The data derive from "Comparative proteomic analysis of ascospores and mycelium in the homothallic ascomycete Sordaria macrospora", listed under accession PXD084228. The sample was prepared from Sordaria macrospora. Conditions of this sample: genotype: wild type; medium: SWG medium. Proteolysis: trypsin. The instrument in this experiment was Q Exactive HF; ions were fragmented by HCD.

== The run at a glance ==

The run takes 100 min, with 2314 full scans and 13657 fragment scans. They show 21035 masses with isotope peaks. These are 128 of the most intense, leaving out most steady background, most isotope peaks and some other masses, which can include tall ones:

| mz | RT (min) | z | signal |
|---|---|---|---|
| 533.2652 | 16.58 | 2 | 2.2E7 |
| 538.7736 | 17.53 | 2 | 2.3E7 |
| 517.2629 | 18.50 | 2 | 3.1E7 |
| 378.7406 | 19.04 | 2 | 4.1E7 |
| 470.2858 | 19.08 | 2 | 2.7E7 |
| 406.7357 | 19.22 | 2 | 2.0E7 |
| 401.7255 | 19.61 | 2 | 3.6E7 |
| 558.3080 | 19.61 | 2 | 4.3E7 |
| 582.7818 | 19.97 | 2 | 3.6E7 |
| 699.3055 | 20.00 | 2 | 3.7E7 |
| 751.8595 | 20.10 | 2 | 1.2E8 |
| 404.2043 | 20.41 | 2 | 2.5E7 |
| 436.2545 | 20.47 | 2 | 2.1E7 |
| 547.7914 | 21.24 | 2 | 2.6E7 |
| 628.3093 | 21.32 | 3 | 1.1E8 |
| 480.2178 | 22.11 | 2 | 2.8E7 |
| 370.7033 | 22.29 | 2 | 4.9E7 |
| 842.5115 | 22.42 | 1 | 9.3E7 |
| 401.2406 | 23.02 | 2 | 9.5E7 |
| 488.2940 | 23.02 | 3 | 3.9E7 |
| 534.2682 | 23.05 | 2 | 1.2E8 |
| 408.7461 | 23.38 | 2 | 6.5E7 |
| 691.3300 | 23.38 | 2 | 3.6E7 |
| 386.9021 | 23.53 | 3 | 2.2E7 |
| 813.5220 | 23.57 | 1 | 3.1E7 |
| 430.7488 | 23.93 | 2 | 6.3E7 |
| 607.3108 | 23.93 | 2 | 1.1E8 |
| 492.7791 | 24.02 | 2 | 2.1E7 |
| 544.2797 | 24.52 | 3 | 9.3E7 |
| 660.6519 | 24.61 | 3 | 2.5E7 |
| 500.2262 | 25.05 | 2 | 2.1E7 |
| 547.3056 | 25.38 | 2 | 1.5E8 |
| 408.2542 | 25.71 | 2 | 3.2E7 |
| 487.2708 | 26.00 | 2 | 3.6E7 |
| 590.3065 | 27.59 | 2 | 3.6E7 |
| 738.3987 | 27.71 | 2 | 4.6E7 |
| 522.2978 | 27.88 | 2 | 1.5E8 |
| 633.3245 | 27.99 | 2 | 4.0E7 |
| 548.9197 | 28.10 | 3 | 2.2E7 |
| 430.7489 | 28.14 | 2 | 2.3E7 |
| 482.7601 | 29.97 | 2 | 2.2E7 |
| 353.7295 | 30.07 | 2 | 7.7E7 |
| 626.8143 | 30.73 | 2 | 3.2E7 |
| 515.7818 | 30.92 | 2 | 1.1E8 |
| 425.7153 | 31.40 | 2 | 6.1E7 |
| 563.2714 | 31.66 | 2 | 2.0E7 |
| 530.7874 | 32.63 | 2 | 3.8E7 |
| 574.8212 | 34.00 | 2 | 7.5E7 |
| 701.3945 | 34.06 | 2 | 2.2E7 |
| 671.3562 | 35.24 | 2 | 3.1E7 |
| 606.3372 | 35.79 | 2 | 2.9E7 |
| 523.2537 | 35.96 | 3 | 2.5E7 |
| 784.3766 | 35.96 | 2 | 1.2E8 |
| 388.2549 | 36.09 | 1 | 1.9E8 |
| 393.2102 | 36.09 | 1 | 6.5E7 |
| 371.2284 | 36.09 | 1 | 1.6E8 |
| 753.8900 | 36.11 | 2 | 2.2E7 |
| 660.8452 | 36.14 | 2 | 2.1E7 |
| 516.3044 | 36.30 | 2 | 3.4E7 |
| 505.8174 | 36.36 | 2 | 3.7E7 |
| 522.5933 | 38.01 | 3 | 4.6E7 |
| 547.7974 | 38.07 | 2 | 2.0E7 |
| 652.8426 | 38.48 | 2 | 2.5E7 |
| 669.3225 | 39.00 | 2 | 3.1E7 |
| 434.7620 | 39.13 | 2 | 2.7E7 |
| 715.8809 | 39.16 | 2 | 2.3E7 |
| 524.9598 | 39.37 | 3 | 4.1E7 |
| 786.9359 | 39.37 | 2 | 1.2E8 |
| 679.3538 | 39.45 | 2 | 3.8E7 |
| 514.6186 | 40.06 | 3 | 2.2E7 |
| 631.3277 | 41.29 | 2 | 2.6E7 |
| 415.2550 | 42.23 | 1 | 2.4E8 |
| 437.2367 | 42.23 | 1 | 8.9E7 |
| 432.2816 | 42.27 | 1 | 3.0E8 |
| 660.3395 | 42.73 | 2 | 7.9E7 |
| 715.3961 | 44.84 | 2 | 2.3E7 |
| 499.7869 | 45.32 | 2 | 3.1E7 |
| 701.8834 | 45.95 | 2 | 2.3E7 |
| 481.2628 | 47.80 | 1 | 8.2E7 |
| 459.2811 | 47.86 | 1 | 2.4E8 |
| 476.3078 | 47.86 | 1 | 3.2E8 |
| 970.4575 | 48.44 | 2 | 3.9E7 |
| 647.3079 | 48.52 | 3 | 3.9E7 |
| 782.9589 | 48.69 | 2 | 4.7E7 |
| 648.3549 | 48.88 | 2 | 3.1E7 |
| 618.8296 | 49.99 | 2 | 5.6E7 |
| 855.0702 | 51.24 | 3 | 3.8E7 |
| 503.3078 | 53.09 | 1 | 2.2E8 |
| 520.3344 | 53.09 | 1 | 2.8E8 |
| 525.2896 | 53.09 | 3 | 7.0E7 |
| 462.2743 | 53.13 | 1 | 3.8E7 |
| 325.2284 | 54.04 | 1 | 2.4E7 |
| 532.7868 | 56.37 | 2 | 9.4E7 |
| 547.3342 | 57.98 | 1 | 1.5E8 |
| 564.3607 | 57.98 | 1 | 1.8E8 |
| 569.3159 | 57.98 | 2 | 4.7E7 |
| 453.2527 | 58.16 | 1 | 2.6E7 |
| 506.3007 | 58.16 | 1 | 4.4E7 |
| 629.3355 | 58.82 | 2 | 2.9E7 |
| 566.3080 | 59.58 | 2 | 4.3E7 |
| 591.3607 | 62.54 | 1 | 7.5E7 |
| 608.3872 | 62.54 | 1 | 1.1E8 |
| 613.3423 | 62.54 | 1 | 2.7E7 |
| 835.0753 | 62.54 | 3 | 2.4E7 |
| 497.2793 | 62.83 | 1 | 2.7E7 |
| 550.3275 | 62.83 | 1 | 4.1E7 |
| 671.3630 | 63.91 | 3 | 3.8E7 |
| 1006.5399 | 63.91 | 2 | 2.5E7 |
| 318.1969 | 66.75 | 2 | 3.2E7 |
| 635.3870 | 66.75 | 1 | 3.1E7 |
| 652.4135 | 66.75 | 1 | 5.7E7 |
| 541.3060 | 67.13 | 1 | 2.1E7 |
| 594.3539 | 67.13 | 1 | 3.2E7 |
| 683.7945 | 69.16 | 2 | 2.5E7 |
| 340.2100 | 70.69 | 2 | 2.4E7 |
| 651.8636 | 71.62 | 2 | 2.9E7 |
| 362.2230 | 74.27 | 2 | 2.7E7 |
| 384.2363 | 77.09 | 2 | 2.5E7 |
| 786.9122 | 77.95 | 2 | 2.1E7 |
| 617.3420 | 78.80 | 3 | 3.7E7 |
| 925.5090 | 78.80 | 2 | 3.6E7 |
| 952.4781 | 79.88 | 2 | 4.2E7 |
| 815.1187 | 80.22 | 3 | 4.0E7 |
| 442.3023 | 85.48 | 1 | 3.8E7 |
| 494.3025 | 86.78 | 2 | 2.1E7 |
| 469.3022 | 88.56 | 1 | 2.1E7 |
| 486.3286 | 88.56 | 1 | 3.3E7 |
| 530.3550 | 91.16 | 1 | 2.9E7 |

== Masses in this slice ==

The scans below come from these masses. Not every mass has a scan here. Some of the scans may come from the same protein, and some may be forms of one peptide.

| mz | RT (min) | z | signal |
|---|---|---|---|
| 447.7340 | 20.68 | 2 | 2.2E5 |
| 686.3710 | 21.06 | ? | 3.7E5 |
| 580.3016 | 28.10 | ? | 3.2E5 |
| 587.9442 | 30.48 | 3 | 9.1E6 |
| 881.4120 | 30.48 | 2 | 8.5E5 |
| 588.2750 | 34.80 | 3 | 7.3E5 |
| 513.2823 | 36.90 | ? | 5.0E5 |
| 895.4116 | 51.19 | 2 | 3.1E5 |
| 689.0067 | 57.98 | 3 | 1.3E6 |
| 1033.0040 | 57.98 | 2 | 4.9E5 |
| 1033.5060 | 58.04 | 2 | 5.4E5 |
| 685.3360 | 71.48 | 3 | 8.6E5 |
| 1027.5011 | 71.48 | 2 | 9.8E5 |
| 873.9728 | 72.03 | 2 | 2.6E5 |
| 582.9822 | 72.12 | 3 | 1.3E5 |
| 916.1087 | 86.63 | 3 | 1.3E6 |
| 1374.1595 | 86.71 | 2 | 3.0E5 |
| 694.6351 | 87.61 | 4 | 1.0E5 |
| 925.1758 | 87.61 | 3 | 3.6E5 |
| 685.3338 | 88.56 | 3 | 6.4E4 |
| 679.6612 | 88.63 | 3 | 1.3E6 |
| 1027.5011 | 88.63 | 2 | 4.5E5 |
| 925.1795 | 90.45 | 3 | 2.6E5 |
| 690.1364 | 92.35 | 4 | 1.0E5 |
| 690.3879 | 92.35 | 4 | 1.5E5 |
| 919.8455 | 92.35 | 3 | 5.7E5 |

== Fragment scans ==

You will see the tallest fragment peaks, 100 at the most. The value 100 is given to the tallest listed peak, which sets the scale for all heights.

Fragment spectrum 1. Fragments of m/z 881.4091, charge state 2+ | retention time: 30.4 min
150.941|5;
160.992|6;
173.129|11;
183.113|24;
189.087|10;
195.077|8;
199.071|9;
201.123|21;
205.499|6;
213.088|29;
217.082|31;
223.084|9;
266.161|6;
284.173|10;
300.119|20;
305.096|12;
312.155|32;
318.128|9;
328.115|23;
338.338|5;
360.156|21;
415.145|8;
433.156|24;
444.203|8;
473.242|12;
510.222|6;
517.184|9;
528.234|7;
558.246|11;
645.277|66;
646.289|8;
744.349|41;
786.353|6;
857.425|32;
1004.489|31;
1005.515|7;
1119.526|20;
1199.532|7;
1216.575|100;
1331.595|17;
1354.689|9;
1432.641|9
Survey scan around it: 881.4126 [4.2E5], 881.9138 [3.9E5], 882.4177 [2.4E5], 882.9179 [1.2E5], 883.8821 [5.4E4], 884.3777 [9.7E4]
Best candidate: ISETDPDFLVSNC[Carbamidomethyl]HK
Certainty: 99%
Peak assignments: 173.129 is a2 | 183.113 is b2-18 | 189.087 is internal SE-28 | 199.071 is internal SE-18 | 201.123 is b2 | 213.088 is internal DP | 217.082 is internal SE | 266.161 is y2-18 | 284.173 is y2 | 300.119 is internal SET-18 | 312.155 is b3-18 | 318.128 is internal SET | 328.115 is internal DPD | 360.156 is internal PDF | 433.156 is internal SETD | 444.203 is y3 | 473.242 is internal PDFL | 528.234 is b5-18 | 558.246 is y4 | 645.277 is y5 | 744.349 is y6 | 857.425 is y7 | 1004.489 is y8 | 1119.526 is y9 | 1199.532 is y10-17 | 1216.575 is y10 | 1331.595 is y11 | 1432.641 is y12

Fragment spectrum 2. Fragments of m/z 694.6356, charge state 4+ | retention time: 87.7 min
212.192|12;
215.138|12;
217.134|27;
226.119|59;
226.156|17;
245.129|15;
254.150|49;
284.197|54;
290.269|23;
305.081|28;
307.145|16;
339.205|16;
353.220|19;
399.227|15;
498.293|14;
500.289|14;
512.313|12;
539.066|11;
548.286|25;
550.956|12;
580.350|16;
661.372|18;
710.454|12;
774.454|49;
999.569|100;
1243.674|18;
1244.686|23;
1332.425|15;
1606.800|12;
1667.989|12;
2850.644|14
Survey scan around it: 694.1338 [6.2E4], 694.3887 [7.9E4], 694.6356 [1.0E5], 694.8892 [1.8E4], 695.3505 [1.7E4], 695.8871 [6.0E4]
Best candidate: LAVIDVVSSM[Oxidation]PGVVFPFPQIIQIC[Carbamidomethyl]K selected as M+2
Certainty: 90%
Peak assignments: 217.134 is internal FP-28 | 226.119 is internal PQ | 245.129 is internal FP | 254.150 is internal PGV | 284.197 is b3 | 307.145 is y2 | 339.205 is internal PQI | 353.220 is internal PGVV | 399.227 is internal AVID | 500.289 is y8^2 | 512.313 is b5 | 548.286 is y4 | 580.350 is internal PQIIQ | 661.372 is y5 | 710.454 is b7 | 774.454 is y6 | 999.569 is y8 | 1243.674 is y10 | 1244.686 is y10 isotope

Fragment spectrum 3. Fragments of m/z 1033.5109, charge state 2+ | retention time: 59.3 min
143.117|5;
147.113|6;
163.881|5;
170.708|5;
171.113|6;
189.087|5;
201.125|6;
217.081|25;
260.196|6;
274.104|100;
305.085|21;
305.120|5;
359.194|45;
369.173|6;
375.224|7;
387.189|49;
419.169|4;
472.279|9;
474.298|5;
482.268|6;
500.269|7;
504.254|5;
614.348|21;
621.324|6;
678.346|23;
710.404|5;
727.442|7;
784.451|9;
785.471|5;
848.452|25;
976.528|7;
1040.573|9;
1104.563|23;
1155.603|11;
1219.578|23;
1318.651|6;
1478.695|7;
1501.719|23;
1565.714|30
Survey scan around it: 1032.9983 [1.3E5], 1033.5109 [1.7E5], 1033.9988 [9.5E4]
Best candidate: SEGLISC[Carbamidomethyl]VDGAQGIGM[Oxidation]VDLK selected as M+1
Certainty: 99%
Peak assignments: 143.117 is internal GL-28 | 147.113 is y1 | 171.113 is internal GL | 189.087 is a2 | 201.125 is internal IS | 217.081 is b2 | 260.196 is y2 | 274.104 is b3 | 359.194 is a4 | 369.173 is b4-18 | 375.224 is y3 | 387.189 is b4 | 472.279 is a5 | 474.298 is y4 | 482.268 is b5-18 | 500.269 is b5 | 614.348 is y6-64 | 621.324 is y5 | 678.346 is y6 | 784.451 is y8-64 | 848.452 is y8 | 976.528 is y9 | 1040.573 is y11-64 | 1104.563 is y11 | 1155.603 is y12-64 | 1219.578 is y12 | 1318.651 is y13 | 1478.695 is y14 | 1501.719 is y15-64 | 1565.714 is y15

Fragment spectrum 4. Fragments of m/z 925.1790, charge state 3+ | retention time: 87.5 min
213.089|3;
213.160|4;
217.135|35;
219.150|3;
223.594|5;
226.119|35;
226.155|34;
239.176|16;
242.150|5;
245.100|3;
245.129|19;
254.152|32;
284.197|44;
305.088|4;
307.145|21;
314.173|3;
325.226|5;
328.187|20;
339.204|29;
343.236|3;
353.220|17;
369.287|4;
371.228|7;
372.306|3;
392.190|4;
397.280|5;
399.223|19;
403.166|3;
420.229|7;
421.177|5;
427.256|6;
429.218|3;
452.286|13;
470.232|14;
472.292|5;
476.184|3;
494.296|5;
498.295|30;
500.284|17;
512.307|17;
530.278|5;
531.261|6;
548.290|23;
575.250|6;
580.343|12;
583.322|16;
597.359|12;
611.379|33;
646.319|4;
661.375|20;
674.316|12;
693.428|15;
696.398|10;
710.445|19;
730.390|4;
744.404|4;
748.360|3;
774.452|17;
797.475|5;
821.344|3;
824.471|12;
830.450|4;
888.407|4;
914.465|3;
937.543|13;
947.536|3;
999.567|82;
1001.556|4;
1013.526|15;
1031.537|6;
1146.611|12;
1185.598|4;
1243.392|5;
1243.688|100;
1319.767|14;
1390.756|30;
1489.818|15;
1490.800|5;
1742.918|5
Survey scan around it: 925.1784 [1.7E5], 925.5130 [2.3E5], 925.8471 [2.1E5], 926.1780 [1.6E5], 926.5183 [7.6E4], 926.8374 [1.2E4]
Best candidate: LAVIDVVSSM[Oxidation]PGVVFPFPQIIQIC[Carbamidomethyl]K
Certainty: 99%
Peak assignments: 213.160 is internal VI | 217.135 is internal FP-28 | 226.119 is internal PQ | 242.150 is internal QI | 245.129 is internal FP | 254.152 is internal PGV | 284.197 is b3 | 307.145 is y2 | 314.173 is internal DVV | 328.187 is internal VID | 339.204 is internal PQI | 353.220 is internal PGVV | 369.287 is a4 | 397.280 is b4 | 399.223 is internal AVID | 420.229 is y3 | 421.177 is internal VSSM[Oxidation] | 427.256 is internal VIDV | 452.286 is internal PQII | 494.296 is b5-18 | 500.284 is y8^2 | 512.307 is b5 | 530.278 is y4-18 | 531.261 is y4-17 | 548.290 is y4 | 580.343 is internal PQIIQ | 583.322 is internal PFPQI | 611.379 is b6 | 661.375 is y5 | 693.428 is internal PQIIQI | 710.445 is b7 | 774.452 is y6 | 797.475 is b8 | 999.567 is y8 | 1013.526 is b10-18 | 1031.537 is b10 | 1185.598 is b12 | 1243.688 is y10 | 1390.756 is y11 | 1489.818 is y12

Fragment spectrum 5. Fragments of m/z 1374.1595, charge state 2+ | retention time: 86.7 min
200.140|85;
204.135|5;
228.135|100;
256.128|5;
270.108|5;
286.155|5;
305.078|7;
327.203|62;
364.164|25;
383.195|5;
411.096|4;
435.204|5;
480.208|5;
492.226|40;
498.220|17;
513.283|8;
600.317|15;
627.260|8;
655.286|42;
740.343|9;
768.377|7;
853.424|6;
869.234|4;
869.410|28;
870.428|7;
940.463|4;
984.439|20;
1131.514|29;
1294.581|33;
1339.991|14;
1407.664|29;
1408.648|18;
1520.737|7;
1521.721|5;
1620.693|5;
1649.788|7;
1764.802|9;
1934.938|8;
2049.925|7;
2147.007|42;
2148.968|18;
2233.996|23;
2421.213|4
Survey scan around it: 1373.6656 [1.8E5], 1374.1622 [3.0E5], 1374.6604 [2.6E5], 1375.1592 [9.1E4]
Best candidate: NIVWSPDGLDEILYFDTIYGAC[Carbamidomethyl]GK selected as M+1
Certainty: 99%
Peak assignments: 200.140 is a2 | 204.135 is y2 | 228.135 is b2 | 270.108 is internal PDG | 286.155 is internal VW | 327.203 is b3 | 364.164 is y3 | 383.195 is internal PDGL | 435.204 is y4 | 492.226 is y5 | 498.220 is internal PDGLD | 513.283 is b4 | 600.317 is b5 | 627.260 is internal PDGLDE | 655.286 is y6 | 768.377 is y7 | 869.410 is b8 | 984.439 is y9 | 1131.514 is y10 | 1294.581 is y11 | 1407.664 is y12 | 1520.737 is y13 | 1649.788 is y14 | 1764.802 is y15 | 1934.938 is y17 | 2049.925 is y18 | 2147.007 is y19 | 2233.996 is y20

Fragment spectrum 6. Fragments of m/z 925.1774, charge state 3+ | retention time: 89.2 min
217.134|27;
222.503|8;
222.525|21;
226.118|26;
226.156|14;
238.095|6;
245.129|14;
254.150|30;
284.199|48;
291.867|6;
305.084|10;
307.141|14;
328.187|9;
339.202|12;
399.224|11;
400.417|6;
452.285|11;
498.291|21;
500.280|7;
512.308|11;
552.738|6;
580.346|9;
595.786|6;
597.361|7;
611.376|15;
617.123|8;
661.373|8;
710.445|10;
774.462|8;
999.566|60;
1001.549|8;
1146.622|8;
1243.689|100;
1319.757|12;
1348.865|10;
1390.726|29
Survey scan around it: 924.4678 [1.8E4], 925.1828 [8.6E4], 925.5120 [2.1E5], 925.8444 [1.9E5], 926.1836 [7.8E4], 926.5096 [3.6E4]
Same precursor as scan 4, but 2 min later. The peaks in common include that scan's b6, b7, y2, y5, y6, y8, y8^2 and y10.
Best candidate: LAVIDVVSSM[Oxidation]PGVVFPFPQIIQIC[Carbamidomethyl]K
Certainty: 90%
Peak assignments: 217.134 is internal FP-28 | 226.118 is internal PQ | 245.129 is internal FP | 254.150 is internal PGV | 284.199 is b3 | 307.141 is y2 | 328.187 is internal VID | 339.202 is internal PQI | 399.224 is internal AVID | 452.285 is internal PQII | 500.280 is y8^2 | 512.308 is b5 | 580.346 is internal PQIIQ | 611.376 is b6 | 661.373 is y5 | 710.445 is b7 | 774.462 is y6 | 999.566 is y8 | 1146.622 is y9 | 1243.689 is y10 | 1319.757 is b14-64

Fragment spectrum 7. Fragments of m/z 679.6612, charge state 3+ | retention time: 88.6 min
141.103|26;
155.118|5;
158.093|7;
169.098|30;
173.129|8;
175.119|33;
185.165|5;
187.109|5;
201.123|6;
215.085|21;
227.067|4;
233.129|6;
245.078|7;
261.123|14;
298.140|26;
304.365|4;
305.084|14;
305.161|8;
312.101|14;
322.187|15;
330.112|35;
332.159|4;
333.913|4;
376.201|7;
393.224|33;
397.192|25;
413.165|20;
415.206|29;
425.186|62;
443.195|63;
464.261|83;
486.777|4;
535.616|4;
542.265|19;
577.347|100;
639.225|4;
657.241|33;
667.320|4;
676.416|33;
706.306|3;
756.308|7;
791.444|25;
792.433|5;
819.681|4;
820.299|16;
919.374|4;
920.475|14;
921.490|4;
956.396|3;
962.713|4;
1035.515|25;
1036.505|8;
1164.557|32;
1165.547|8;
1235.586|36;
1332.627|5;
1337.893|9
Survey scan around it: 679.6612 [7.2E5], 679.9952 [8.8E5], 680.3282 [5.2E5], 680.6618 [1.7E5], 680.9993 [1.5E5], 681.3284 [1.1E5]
Best candidate: C[Pyro-carbamidomethyl]VSLVYPAEDEDVIAAFR
Certainty: 70%
Peak assignments: 141.103 is internal PA-28 | 158.093 is y1-17 | 169.098 is internal PA | 173.129 is internal SL-28 | 175.119 is y1 | 187.109 is internal VS | 201.123 is internal SL | 215.085 is a2 | 227.067 is internal ED-18 | 233.129 is internal YP-28 | 245.078 is internal ED | 261.123 is internal YP | 298.140 is internal PAE | 305.161 is y2-17 | 312.101 is b3-18 | 322.187 is y2 | 330.112 is b3 | 332.159 is internal YPA | 376.201 is y3-17 | 393.224 is y3 | 413.165 is internal PAED | 425.186 is b4-18 | 443.195 is b4 | 464.261 is y4 | 542.265 is b5 | 577.347 is y5 | 657.241 is internal PAEDED | 676.416 is y6 | 791.444 is y7 | 920.475 is y8 | 1035.515 is y9 | 1164.557 is y10 | 1235.586 is y11 | 1332.627 is y12

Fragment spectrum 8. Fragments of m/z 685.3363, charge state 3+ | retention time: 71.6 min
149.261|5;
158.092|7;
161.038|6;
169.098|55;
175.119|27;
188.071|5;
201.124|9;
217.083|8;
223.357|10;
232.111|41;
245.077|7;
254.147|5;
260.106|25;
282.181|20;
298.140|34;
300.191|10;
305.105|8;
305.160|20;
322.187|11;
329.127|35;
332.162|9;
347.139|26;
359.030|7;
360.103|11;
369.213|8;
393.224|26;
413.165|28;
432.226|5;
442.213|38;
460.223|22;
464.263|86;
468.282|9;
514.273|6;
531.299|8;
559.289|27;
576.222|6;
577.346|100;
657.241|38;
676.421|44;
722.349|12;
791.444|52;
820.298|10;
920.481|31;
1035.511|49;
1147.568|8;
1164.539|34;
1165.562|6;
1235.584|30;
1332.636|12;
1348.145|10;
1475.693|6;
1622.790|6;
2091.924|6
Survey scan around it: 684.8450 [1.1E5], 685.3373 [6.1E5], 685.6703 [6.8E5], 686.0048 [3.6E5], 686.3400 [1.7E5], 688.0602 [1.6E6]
Best candidate: C[Carbamidomethyl]VSLVYPAEDEDVIAAFR
Certainty: 99%
Peak assignments: 158.092 is y1-17 | 169.098 is internal PA | 175.119 is y1 | 201.124 is internal SL | 217.083 is internal ED-28 | 232.111 is a2 | 245.077 is internal ED | 260.106 is b2 | 282.181 is internal VSL-18 | 298.140 is internal PAE | 300.191 is internal VSL | 305.160 is y2-17 | 322.187 is y2 | 329.127 is b3-18 | 332.162 is internal YPA | 347.139 is b3 | 360.103 is internal DED | 393.224 is y3 | 413.165 is internal PAED | 432.226 is a4 | 442.213 is b4-18 | 460.223 is b4 | 464.263 is y4 | 531.299 is a5 | 559.289 is b5 | 577.346 is y5 | 657.241 is internal PAEDED | 676.421 is y6 | 722.349 is b6 | 791.444 is y7 | 920.481 is y8 | 1035.511 is y9 | 1164.539 is y10 | 1235.584 is y11 | 1332.636 is y12

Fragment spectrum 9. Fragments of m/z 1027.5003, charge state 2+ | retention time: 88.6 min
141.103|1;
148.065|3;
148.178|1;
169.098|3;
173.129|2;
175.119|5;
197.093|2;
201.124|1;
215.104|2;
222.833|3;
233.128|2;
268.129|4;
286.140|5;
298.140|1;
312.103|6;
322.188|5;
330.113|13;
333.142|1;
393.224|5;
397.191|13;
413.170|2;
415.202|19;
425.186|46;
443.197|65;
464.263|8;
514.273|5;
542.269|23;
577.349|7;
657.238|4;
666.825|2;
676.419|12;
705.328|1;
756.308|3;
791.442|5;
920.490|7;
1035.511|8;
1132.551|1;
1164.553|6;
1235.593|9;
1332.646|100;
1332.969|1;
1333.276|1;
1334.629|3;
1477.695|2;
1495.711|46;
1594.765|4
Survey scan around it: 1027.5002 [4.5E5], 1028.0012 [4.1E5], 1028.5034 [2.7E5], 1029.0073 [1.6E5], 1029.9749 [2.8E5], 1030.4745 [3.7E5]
Same neutral mass as scan 8, in a different charge state, but 17 min later. Recurring here: that scan's y5, y6, y7, y8, y9, y10, y11 and y12.
Best candidate: C[Carbamidomethyl]VSLVYPAEDEDVIAAFR
Certainty: 99%
Peak assignments: 141.103 is internal PA-28 | 169.098 is internal PA | 173.129 is internal SL-28 | 175.119 is y1 | 201.124 is internal SL | 215.104 is internal DV | 298.140 is internal PAE | 322.188 is y2 | 393.224 is y3 | 413.170 is internal PAED | 464.263 is y4 | 577.349 is y5 | 657.238 is internal PAEDED | 666.825 is y12^2 | 676.419 is y6 | 791.442 is y7 | 920.490 is y8 | 1035.511 is y9 | 1164.553 is y10 | 1235.593 is y11 | 1332.646 is y12 | 1477.695 is y13-18 | 1495.711 is y13 | 1594.765 is y14

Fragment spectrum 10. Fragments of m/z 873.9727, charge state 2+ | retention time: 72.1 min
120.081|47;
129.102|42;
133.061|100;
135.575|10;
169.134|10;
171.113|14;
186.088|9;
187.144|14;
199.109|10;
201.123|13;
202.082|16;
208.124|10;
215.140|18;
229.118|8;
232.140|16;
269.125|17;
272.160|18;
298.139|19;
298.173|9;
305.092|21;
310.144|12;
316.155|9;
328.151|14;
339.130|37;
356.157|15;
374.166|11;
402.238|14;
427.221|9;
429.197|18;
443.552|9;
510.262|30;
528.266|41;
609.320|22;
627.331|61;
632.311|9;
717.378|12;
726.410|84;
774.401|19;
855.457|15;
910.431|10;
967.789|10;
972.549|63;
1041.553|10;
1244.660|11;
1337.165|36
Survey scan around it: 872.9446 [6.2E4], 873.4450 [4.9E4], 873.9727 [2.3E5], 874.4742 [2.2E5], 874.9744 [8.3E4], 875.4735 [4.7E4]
Best candidate: VPTETVVFVSNATLGVN
Certainty: 99%
Peak assignments: 120.081 is Imm-F | 133.061 is y1 | 169.134 is a2 | 171.113 is internal LG | 186.088 is internal NA | 187.144 is internal TL-28 | 199.109 is internal PT | 201.123 is internal TV | 202.082 is internal SN | 215.140 is internal TL | 272.160 is internal TLG | 298.173 is b3 | 310.144 is internal PTE-18 | 328.151 is internal PTE | 374.166 is internal SNAT | 402.238 is y4 | 427.221 is b4 | 510.262 is b5-18 | 528.266 is b5 | 609.320 is b6-18 | 627.331 is b6 | 726.410 is b7 | 855.457 is b8-18 | 972.549 is b9 | 1041.553 is b10-18 | 1244.660 is b12

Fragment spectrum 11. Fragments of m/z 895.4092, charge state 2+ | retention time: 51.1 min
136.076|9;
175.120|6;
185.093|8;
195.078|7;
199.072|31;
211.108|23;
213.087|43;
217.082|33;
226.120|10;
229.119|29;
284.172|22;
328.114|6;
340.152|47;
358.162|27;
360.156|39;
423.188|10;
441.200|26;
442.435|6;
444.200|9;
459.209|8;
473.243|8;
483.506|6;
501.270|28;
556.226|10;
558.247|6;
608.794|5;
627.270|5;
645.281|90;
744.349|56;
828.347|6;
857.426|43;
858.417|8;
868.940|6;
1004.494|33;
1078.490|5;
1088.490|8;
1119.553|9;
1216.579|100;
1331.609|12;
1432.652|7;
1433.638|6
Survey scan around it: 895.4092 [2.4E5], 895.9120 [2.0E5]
Relative to scan 1, the neutral mass is about 28.00 Da heavier. The peaks in common include that scan's y4, y5, y6, y7, y8, y10, y11 and y12. Shifted by that mass: scan 1's b2 to 229.119.
Best candidate: [Formyl]-ISETDPDFLVSNC[Carbamidomethyl]HK
Certainty: 80%
Could also be: IS[Formyl]ETDPDFLVSNC[Carbamidomethyl]HK (5%)
Too few site-determining ions to place the modification firmly.
Peak assignments (best match): 185.093 is internal DP-28 | 199.072 is internal SE-18 | 211.108 is b2-18 | 213.087 is internal DP | 217.082 is internal SE | 229.119 is b2 | 284.172 is y2 | 328.114 is internal DPD | 340.152 is b3-18 | 358.162 is b3 | 360.156 is internal PDF | 441.200 is b4-18 | 444.200 is y3 | 459.209 is b4 | 473.243 is internal PDFL | 556.226 is b5-18 | 558.247 is y4 | 608.794 is y10^2 | 627.270 is y5-18 | 645.281 is y5 | 744.349 is y6 | 857.426 is y7 | 1004.494 is y8 | 1216.579 is y10 | 1331.609 is y11 | 1432.652 is y12

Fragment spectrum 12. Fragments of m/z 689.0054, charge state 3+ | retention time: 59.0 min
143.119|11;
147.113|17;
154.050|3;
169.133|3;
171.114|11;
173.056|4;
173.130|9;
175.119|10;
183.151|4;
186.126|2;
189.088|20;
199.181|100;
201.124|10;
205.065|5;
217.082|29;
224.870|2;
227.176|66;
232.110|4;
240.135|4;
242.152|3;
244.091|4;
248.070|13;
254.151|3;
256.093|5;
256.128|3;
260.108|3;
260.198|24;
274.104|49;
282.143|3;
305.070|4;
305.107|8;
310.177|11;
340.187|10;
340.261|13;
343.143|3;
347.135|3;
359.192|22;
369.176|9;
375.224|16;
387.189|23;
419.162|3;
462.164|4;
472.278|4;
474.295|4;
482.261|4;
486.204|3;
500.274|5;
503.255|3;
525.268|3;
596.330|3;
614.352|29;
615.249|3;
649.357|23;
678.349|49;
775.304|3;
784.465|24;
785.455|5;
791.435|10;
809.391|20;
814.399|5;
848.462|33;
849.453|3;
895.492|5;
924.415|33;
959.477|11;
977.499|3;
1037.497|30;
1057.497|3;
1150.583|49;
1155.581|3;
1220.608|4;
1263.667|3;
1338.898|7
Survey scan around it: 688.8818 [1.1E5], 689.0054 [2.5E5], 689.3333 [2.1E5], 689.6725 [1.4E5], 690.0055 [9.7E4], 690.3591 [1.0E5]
Best candidate: SEGLISC[Carbamidomethyl]VDGAQGIGM[Oxidation]VDLK
Certainty: 99%
Peak assignments: 147.113 is y1 | 189.088 is a2 | 217.082 is b2 | 244.091 is internal DGA | 256.093 is b3-18 | 260.198 is y2 | 274.104 is b3 | 359.192 is a4 | 369.176 is b4-18 | 375.224 is y3 | 387.189 is b4 | 419.162 is internal GM[Oxidation]VD | 462.164 is internal SC[Carbamidomethyl]VD | 472.278 is a5 | 474.295 is y4 | 482.261 is b5-18 | 500.274 is b5 | 614.352 is y6-64 | 678.349 is y6 | 791.435 is y7 | 848.462 is y8

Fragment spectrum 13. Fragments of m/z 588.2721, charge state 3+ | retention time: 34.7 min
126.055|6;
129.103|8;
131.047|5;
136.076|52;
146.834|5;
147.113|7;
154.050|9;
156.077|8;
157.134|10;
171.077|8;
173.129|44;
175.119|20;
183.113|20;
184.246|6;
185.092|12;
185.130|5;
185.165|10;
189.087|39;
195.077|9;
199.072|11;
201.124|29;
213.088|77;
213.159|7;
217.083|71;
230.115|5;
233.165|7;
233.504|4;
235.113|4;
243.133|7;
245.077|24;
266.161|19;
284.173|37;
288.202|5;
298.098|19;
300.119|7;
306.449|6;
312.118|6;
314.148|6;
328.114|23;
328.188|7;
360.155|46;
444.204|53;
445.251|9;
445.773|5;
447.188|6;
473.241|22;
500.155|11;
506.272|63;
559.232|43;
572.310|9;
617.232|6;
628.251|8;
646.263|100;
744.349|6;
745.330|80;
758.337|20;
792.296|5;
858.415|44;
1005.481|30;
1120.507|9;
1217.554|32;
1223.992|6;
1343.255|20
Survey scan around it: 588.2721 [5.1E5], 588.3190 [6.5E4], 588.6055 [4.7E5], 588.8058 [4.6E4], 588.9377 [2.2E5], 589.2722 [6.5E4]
Compared with scan 1, this peptide measures about 0.99 Da heavier. Shared peaks include scan 1's b2, y2 and y3. Shifted by that mass: that scan's y4 to 559.232, y5 to 646.263, y6 to 745.330, y7 to 858.415, y8 to 1005.481.
Best candidate: ISETDPDFLVSN[Deamidated]C[Carbamidomethyl]HK
Certainty: 99%
Peak assignments: 129.103 is y1-18 | 147.113 is y1 | 173.129 is a2 | 183.113 is b2-18 | 185.092 is internal DP-28 | 185.165 is internal LV-28 | 189.087 is internal SE-28 | 199.072 is internal SE-18 | 201.124 is b2 | 213.088 is internal DP | 213.159 is internal LV | 217.083 is internal SE | 266.161 is y2-18 | 284.173 is y2 | 298.098 is internal C[Carbamidomethyl]H | 328.114 is internal DPD | 360.155 is internal PDF | 444.204 is y3 | 473.241 is internal PDFL | 500.155 is internal SN[Deamidated]C[Carbamidomethyl]H | 559.232 is y4 | 572.310 is internal PDFLV | 628.251 is y5-18 | 646.263 is y5 | 745.330 is y6 | 858.415 is y7 | 1005.481 is y8 | 1120.507 is y9 | 1217.554 is y10

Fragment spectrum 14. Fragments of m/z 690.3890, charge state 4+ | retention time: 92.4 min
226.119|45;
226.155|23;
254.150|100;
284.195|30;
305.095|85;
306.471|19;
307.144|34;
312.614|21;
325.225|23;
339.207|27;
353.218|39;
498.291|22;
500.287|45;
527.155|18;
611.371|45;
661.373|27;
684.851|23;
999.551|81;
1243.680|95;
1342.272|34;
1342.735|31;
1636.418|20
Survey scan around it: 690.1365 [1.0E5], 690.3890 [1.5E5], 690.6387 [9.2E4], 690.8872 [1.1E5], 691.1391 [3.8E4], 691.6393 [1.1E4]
Best candidate: LAVIDVVSSMPGVVFPFPQIIQIC[Carbamidomethyl]K selected as M+1
Certainty: 90%
Peak assignments: 226.119 is internal PQ | 254.150 is internal PGV | 284.195 is b3 | 307.144 is y2 | 353.218 is internal PGVV | 500.287 is y8^2 | 611.371 is b6 | 661.373 is y5 | 999.551 is y8 | 1243.680 is y10

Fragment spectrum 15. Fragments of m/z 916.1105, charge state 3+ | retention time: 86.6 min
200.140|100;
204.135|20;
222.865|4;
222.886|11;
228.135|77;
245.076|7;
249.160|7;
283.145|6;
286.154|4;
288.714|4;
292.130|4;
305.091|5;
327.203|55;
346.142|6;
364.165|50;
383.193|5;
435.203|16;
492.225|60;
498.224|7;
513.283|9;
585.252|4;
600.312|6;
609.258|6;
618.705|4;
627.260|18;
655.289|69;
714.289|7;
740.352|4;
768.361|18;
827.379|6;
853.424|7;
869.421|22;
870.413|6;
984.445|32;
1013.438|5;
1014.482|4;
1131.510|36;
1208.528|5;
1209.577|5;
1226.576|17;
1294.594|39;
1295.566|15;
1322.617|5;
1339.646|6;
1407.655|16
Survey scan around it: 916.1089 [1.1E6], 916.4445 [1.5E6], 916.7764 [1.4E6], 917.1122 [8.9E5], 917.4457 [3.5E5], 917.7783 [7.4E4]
Best candidate: NIVWSPDGLDEILYFDTIYGAC[Carbamidomethyl]GK
Certainty: 99%
Peak assignments: 200.140 is a2 | 204.135 is y2 | 228.135 is b2 | 245.076 is internal DE | 286.154 is internal VW | 292.130 is internal YGA | 327.203 is b3 | 364.165 is y3 | 383.193 is internal PDGL | 435.203 is y4 | 492.225 is y5 | 498.224 is internal PDGLD | 513.283 is b4 | 600.312 is b5 | 627.260 is internal PDGLDE | 655.289 is y6 | 768.361 is y7 | 869.421 is b8 | 984.445 is y9 | 1131.510 is y10 | 1226.576 is b11 | 1294.594 is y11 | 1322.617 is b12-17 | 1339.646 is b12 | 1407.655 is y12

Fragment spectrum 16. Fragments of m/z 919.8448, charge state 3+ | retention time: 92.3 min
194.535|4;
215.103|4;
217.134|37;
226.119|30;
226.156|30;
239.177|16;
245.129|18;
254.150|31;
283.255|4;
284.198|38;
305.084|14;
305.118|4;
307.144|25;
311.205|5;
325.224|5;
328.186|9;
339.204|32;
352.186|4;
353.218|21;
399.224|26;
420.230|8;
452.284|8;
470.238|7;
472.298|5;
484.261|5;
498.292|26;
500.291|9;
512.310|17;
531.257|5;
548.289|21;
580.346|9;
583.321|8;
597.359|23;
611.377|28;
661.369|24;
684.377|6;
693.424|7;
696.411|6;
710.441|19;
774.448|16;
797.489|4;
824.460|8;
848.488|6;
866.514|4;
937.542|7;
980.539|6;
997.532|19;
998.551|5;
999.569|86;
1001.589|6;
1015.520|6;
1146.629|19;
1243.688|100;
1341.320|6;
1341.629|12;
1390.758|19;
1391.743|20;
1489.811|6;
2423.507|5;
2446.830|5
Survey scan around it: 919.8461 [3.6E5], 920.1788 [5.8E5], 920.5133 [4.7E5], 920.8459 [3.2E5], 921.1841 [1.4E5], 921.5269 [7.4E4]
Against scan 6, the neutral mass is about 16.00 Da lighter. Shared peaks include scan 6's b7, y2, y5, y6, y8, y8^2, y9 and y10.
Best candidate: LAVIDVVSSMPGVVFPFPQIIQIC[Carbamidomethyl]K
Certainty: 99%
Peak assignments: 215.103 is internal DV | 217.134 is internal FP-28 | 226.119 is internal PQ | 245.129 is internal FP | 254.150 is internal PGV | 284.198 is b3 | 307.144 is y2 | 328.186 is internal VID | 339.204 is internal PQI | 353.218 is internal PGVV | 399.224 is internal AVID | 420.230 is y3 | 452.284 is internal PQII | 470.238 is internal PFPQ | 500.291 is y8^2 | 512.310 is b5 | 531.257 is y4-17 | 548.289 is y4 | 580.346 is internal PQIIQ | 583.321 is internal PFPQI | 611.377 is b6 | 661.369 is y5 | 696.411 is internal PFPQII | 710.441 is b7 | 774.448 is y6 | 797.489 is b8 | 866.514 is b9-18 | 997.532 is b10-18 | 999.569 is y8 | 1015.520 is y18-18^2 | 1146.629 is y9 | 1243.688 is y10 | 1390.758 is y11 | 1489.811 is y12

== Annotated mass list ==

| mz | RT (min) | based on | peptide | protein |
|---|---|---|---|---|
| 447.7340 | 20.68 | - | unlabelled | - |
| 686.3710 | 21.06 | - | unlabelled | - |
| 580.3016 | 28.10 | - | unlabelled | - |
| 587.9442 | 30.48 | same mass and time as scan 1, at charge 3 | ISETDPDFLVSNC[Carbamidomethyl]HK | Aminotransferase class V domain-containing protein (A0A8S8ZNT8) |
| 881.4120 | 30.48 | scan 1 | ISETDPDFLVSNC[Carbamidomethyl]HK | Aminotransferase class V domain-containing protein (A0A8S8ZNT8) |
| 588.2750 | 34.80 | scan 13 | ISETDPDFLVSN[Deamidated]C[Carbamidomethyl]HK | Aminotransferase class V domain-containing protein (A0A8S8ZNT8) |
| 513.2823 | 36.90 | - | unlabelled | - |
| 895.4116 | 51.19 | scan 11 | [Formyl]-ISETDPDFLVSNC[Carbamidomethyl]HK (site uncertain) | Aminotransferase class V domain-containing protein (A0A8S8ZNT8) |
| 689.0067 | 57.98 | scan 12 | SEGLISC[Carbamidomethyl]VDGAQGIGM[Oxidation]VDLK | Aminotransferase class V domain-containing protein (A0A8S8ZNT8) |
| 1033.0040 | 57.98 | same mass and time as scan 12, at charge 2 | SEGLISC[Carbamidomethyl]VDGAQGIGM[Oxidation]VDLK | Aminotransferase class V domain-containing protein (A0A8S8ZNT8) |
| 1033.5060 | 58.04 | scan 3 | SEGLISC[Carbamidomethyl]VDGAQGIGM[Oxidation]VDLK selected as M+1 | Aminotransferase class V domain-containing protein (A0A8S8ZNT8) |
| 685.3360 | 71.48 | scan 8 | C[Carbamidomethyl]VSLVYPAEDEDVIAAFR | Aminotransferase class V domain-containing protein (A0A8S8ZNT8) |
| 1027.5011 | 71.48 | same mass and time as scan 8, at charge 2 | C[Carbamidomethyl]VSLVYPAEDEDVIAAFR | Aminotransferase class V domain-containing protein (A0A8S8ZNT8) |
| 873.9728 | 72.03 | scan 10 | VPTETVVFVSNATLGVN | Aminotransferase class V domain-containing protein (A0A8S8ZNT8) |
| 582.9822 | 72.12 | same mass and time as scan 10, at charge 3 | VPTETVVFVSNATLGVN | Aminotransferase class V domain-containing protein (A0A8S8ZNT8) |
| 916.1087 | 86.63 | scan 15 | NIVWSPDGLDEILYFDTIYGAC[Carbamidomethyl]GK | Aminotransferase class V domain-containing protein (A0A8S8ZNT8) |
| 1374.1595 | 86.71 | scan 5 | NIVWSPDGLDEILYFDTIYGAC[Carbamidomethyl]GK selected as M+1 | Aminotransferase class V domain-containing protein (A0A8S8ZNT8) |
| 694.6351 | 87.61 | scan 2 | LAVIDVVSSM[Oxidation]PGVVFPFPQIIQIC[Carbamidomethyl]K selected as M+2 | Aminotransferase class V domain-containing protein (A0A8S8ZNT8) |
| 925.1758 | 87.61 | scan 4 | LAVIDVVSSM[Oxidation]PGVVFPFPQIIQIC[Carbamidomethyl]K | Aminotransferase class V domain-containing protein (A0A8S8ZNT8) |
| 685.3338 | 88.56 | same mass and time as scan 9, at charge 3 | C[Carbamidomethyl]VSLVYPAEDEDVIAAFR | Aminotransferase class V domain-containing protein (A0A8S8ZNT8) |
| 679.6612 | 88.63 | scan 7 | C[Pyro-carbamidomethyl]VSLVYPAEDEDVIAAFR (uncertain) | Aminotransferase class V domain-containing protein (A0A8S8ZNT8), if the peptide is right |
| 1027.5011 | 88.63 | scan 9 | C[Carbamidomethyl]VSLVYPAEDEDVIAAFR | Aminotransferase class V domain-containing protein (A0A8S8ZNT8) |
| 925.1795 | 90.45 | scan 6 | LAVIDVVSSM[Oxidation]PGVVFPFPQIIQIC[Carbamidomethyl]K | Aminotransferase class V domain-containing protein (A0A8S8ZNT8) |
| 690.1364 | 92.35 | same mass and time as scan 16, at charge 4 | LAVIDVVSSMPGVVFPFPQIIQIC[Carbamidomethyl]K | Aminotransferase class V domain-containing protein (A0A8S8ZNT8) |
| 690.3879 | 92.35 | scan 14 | LAVIDVVSSMPGVVFPFPQIIQIC[Carbamidomethyl]K selected as M+1 | Aminotransferase class V domain-containing protein (A0A8S8ZNT8) |
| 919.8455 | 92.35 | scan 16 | LAVIDVVSSMPGVVFPFPQIIQIC[Carbamidomethyl]K | Aminotransferase class V domain-containing protein (A0A8S8ZNT8) |

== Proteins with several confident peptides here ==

- Scans 1, 2, 3, 4, 5, 6, 8, 9, 10, 11, 12, 13, 14, 15 and 16: 6 peptides of Aminotransferase class V domain-containing protein (SMACR_07302, A0A8S8ZNT8). These scans cover residues 94-110, 115-138, 155-172 and 187-246 of its 470 residues. Scan 7 may belong here too.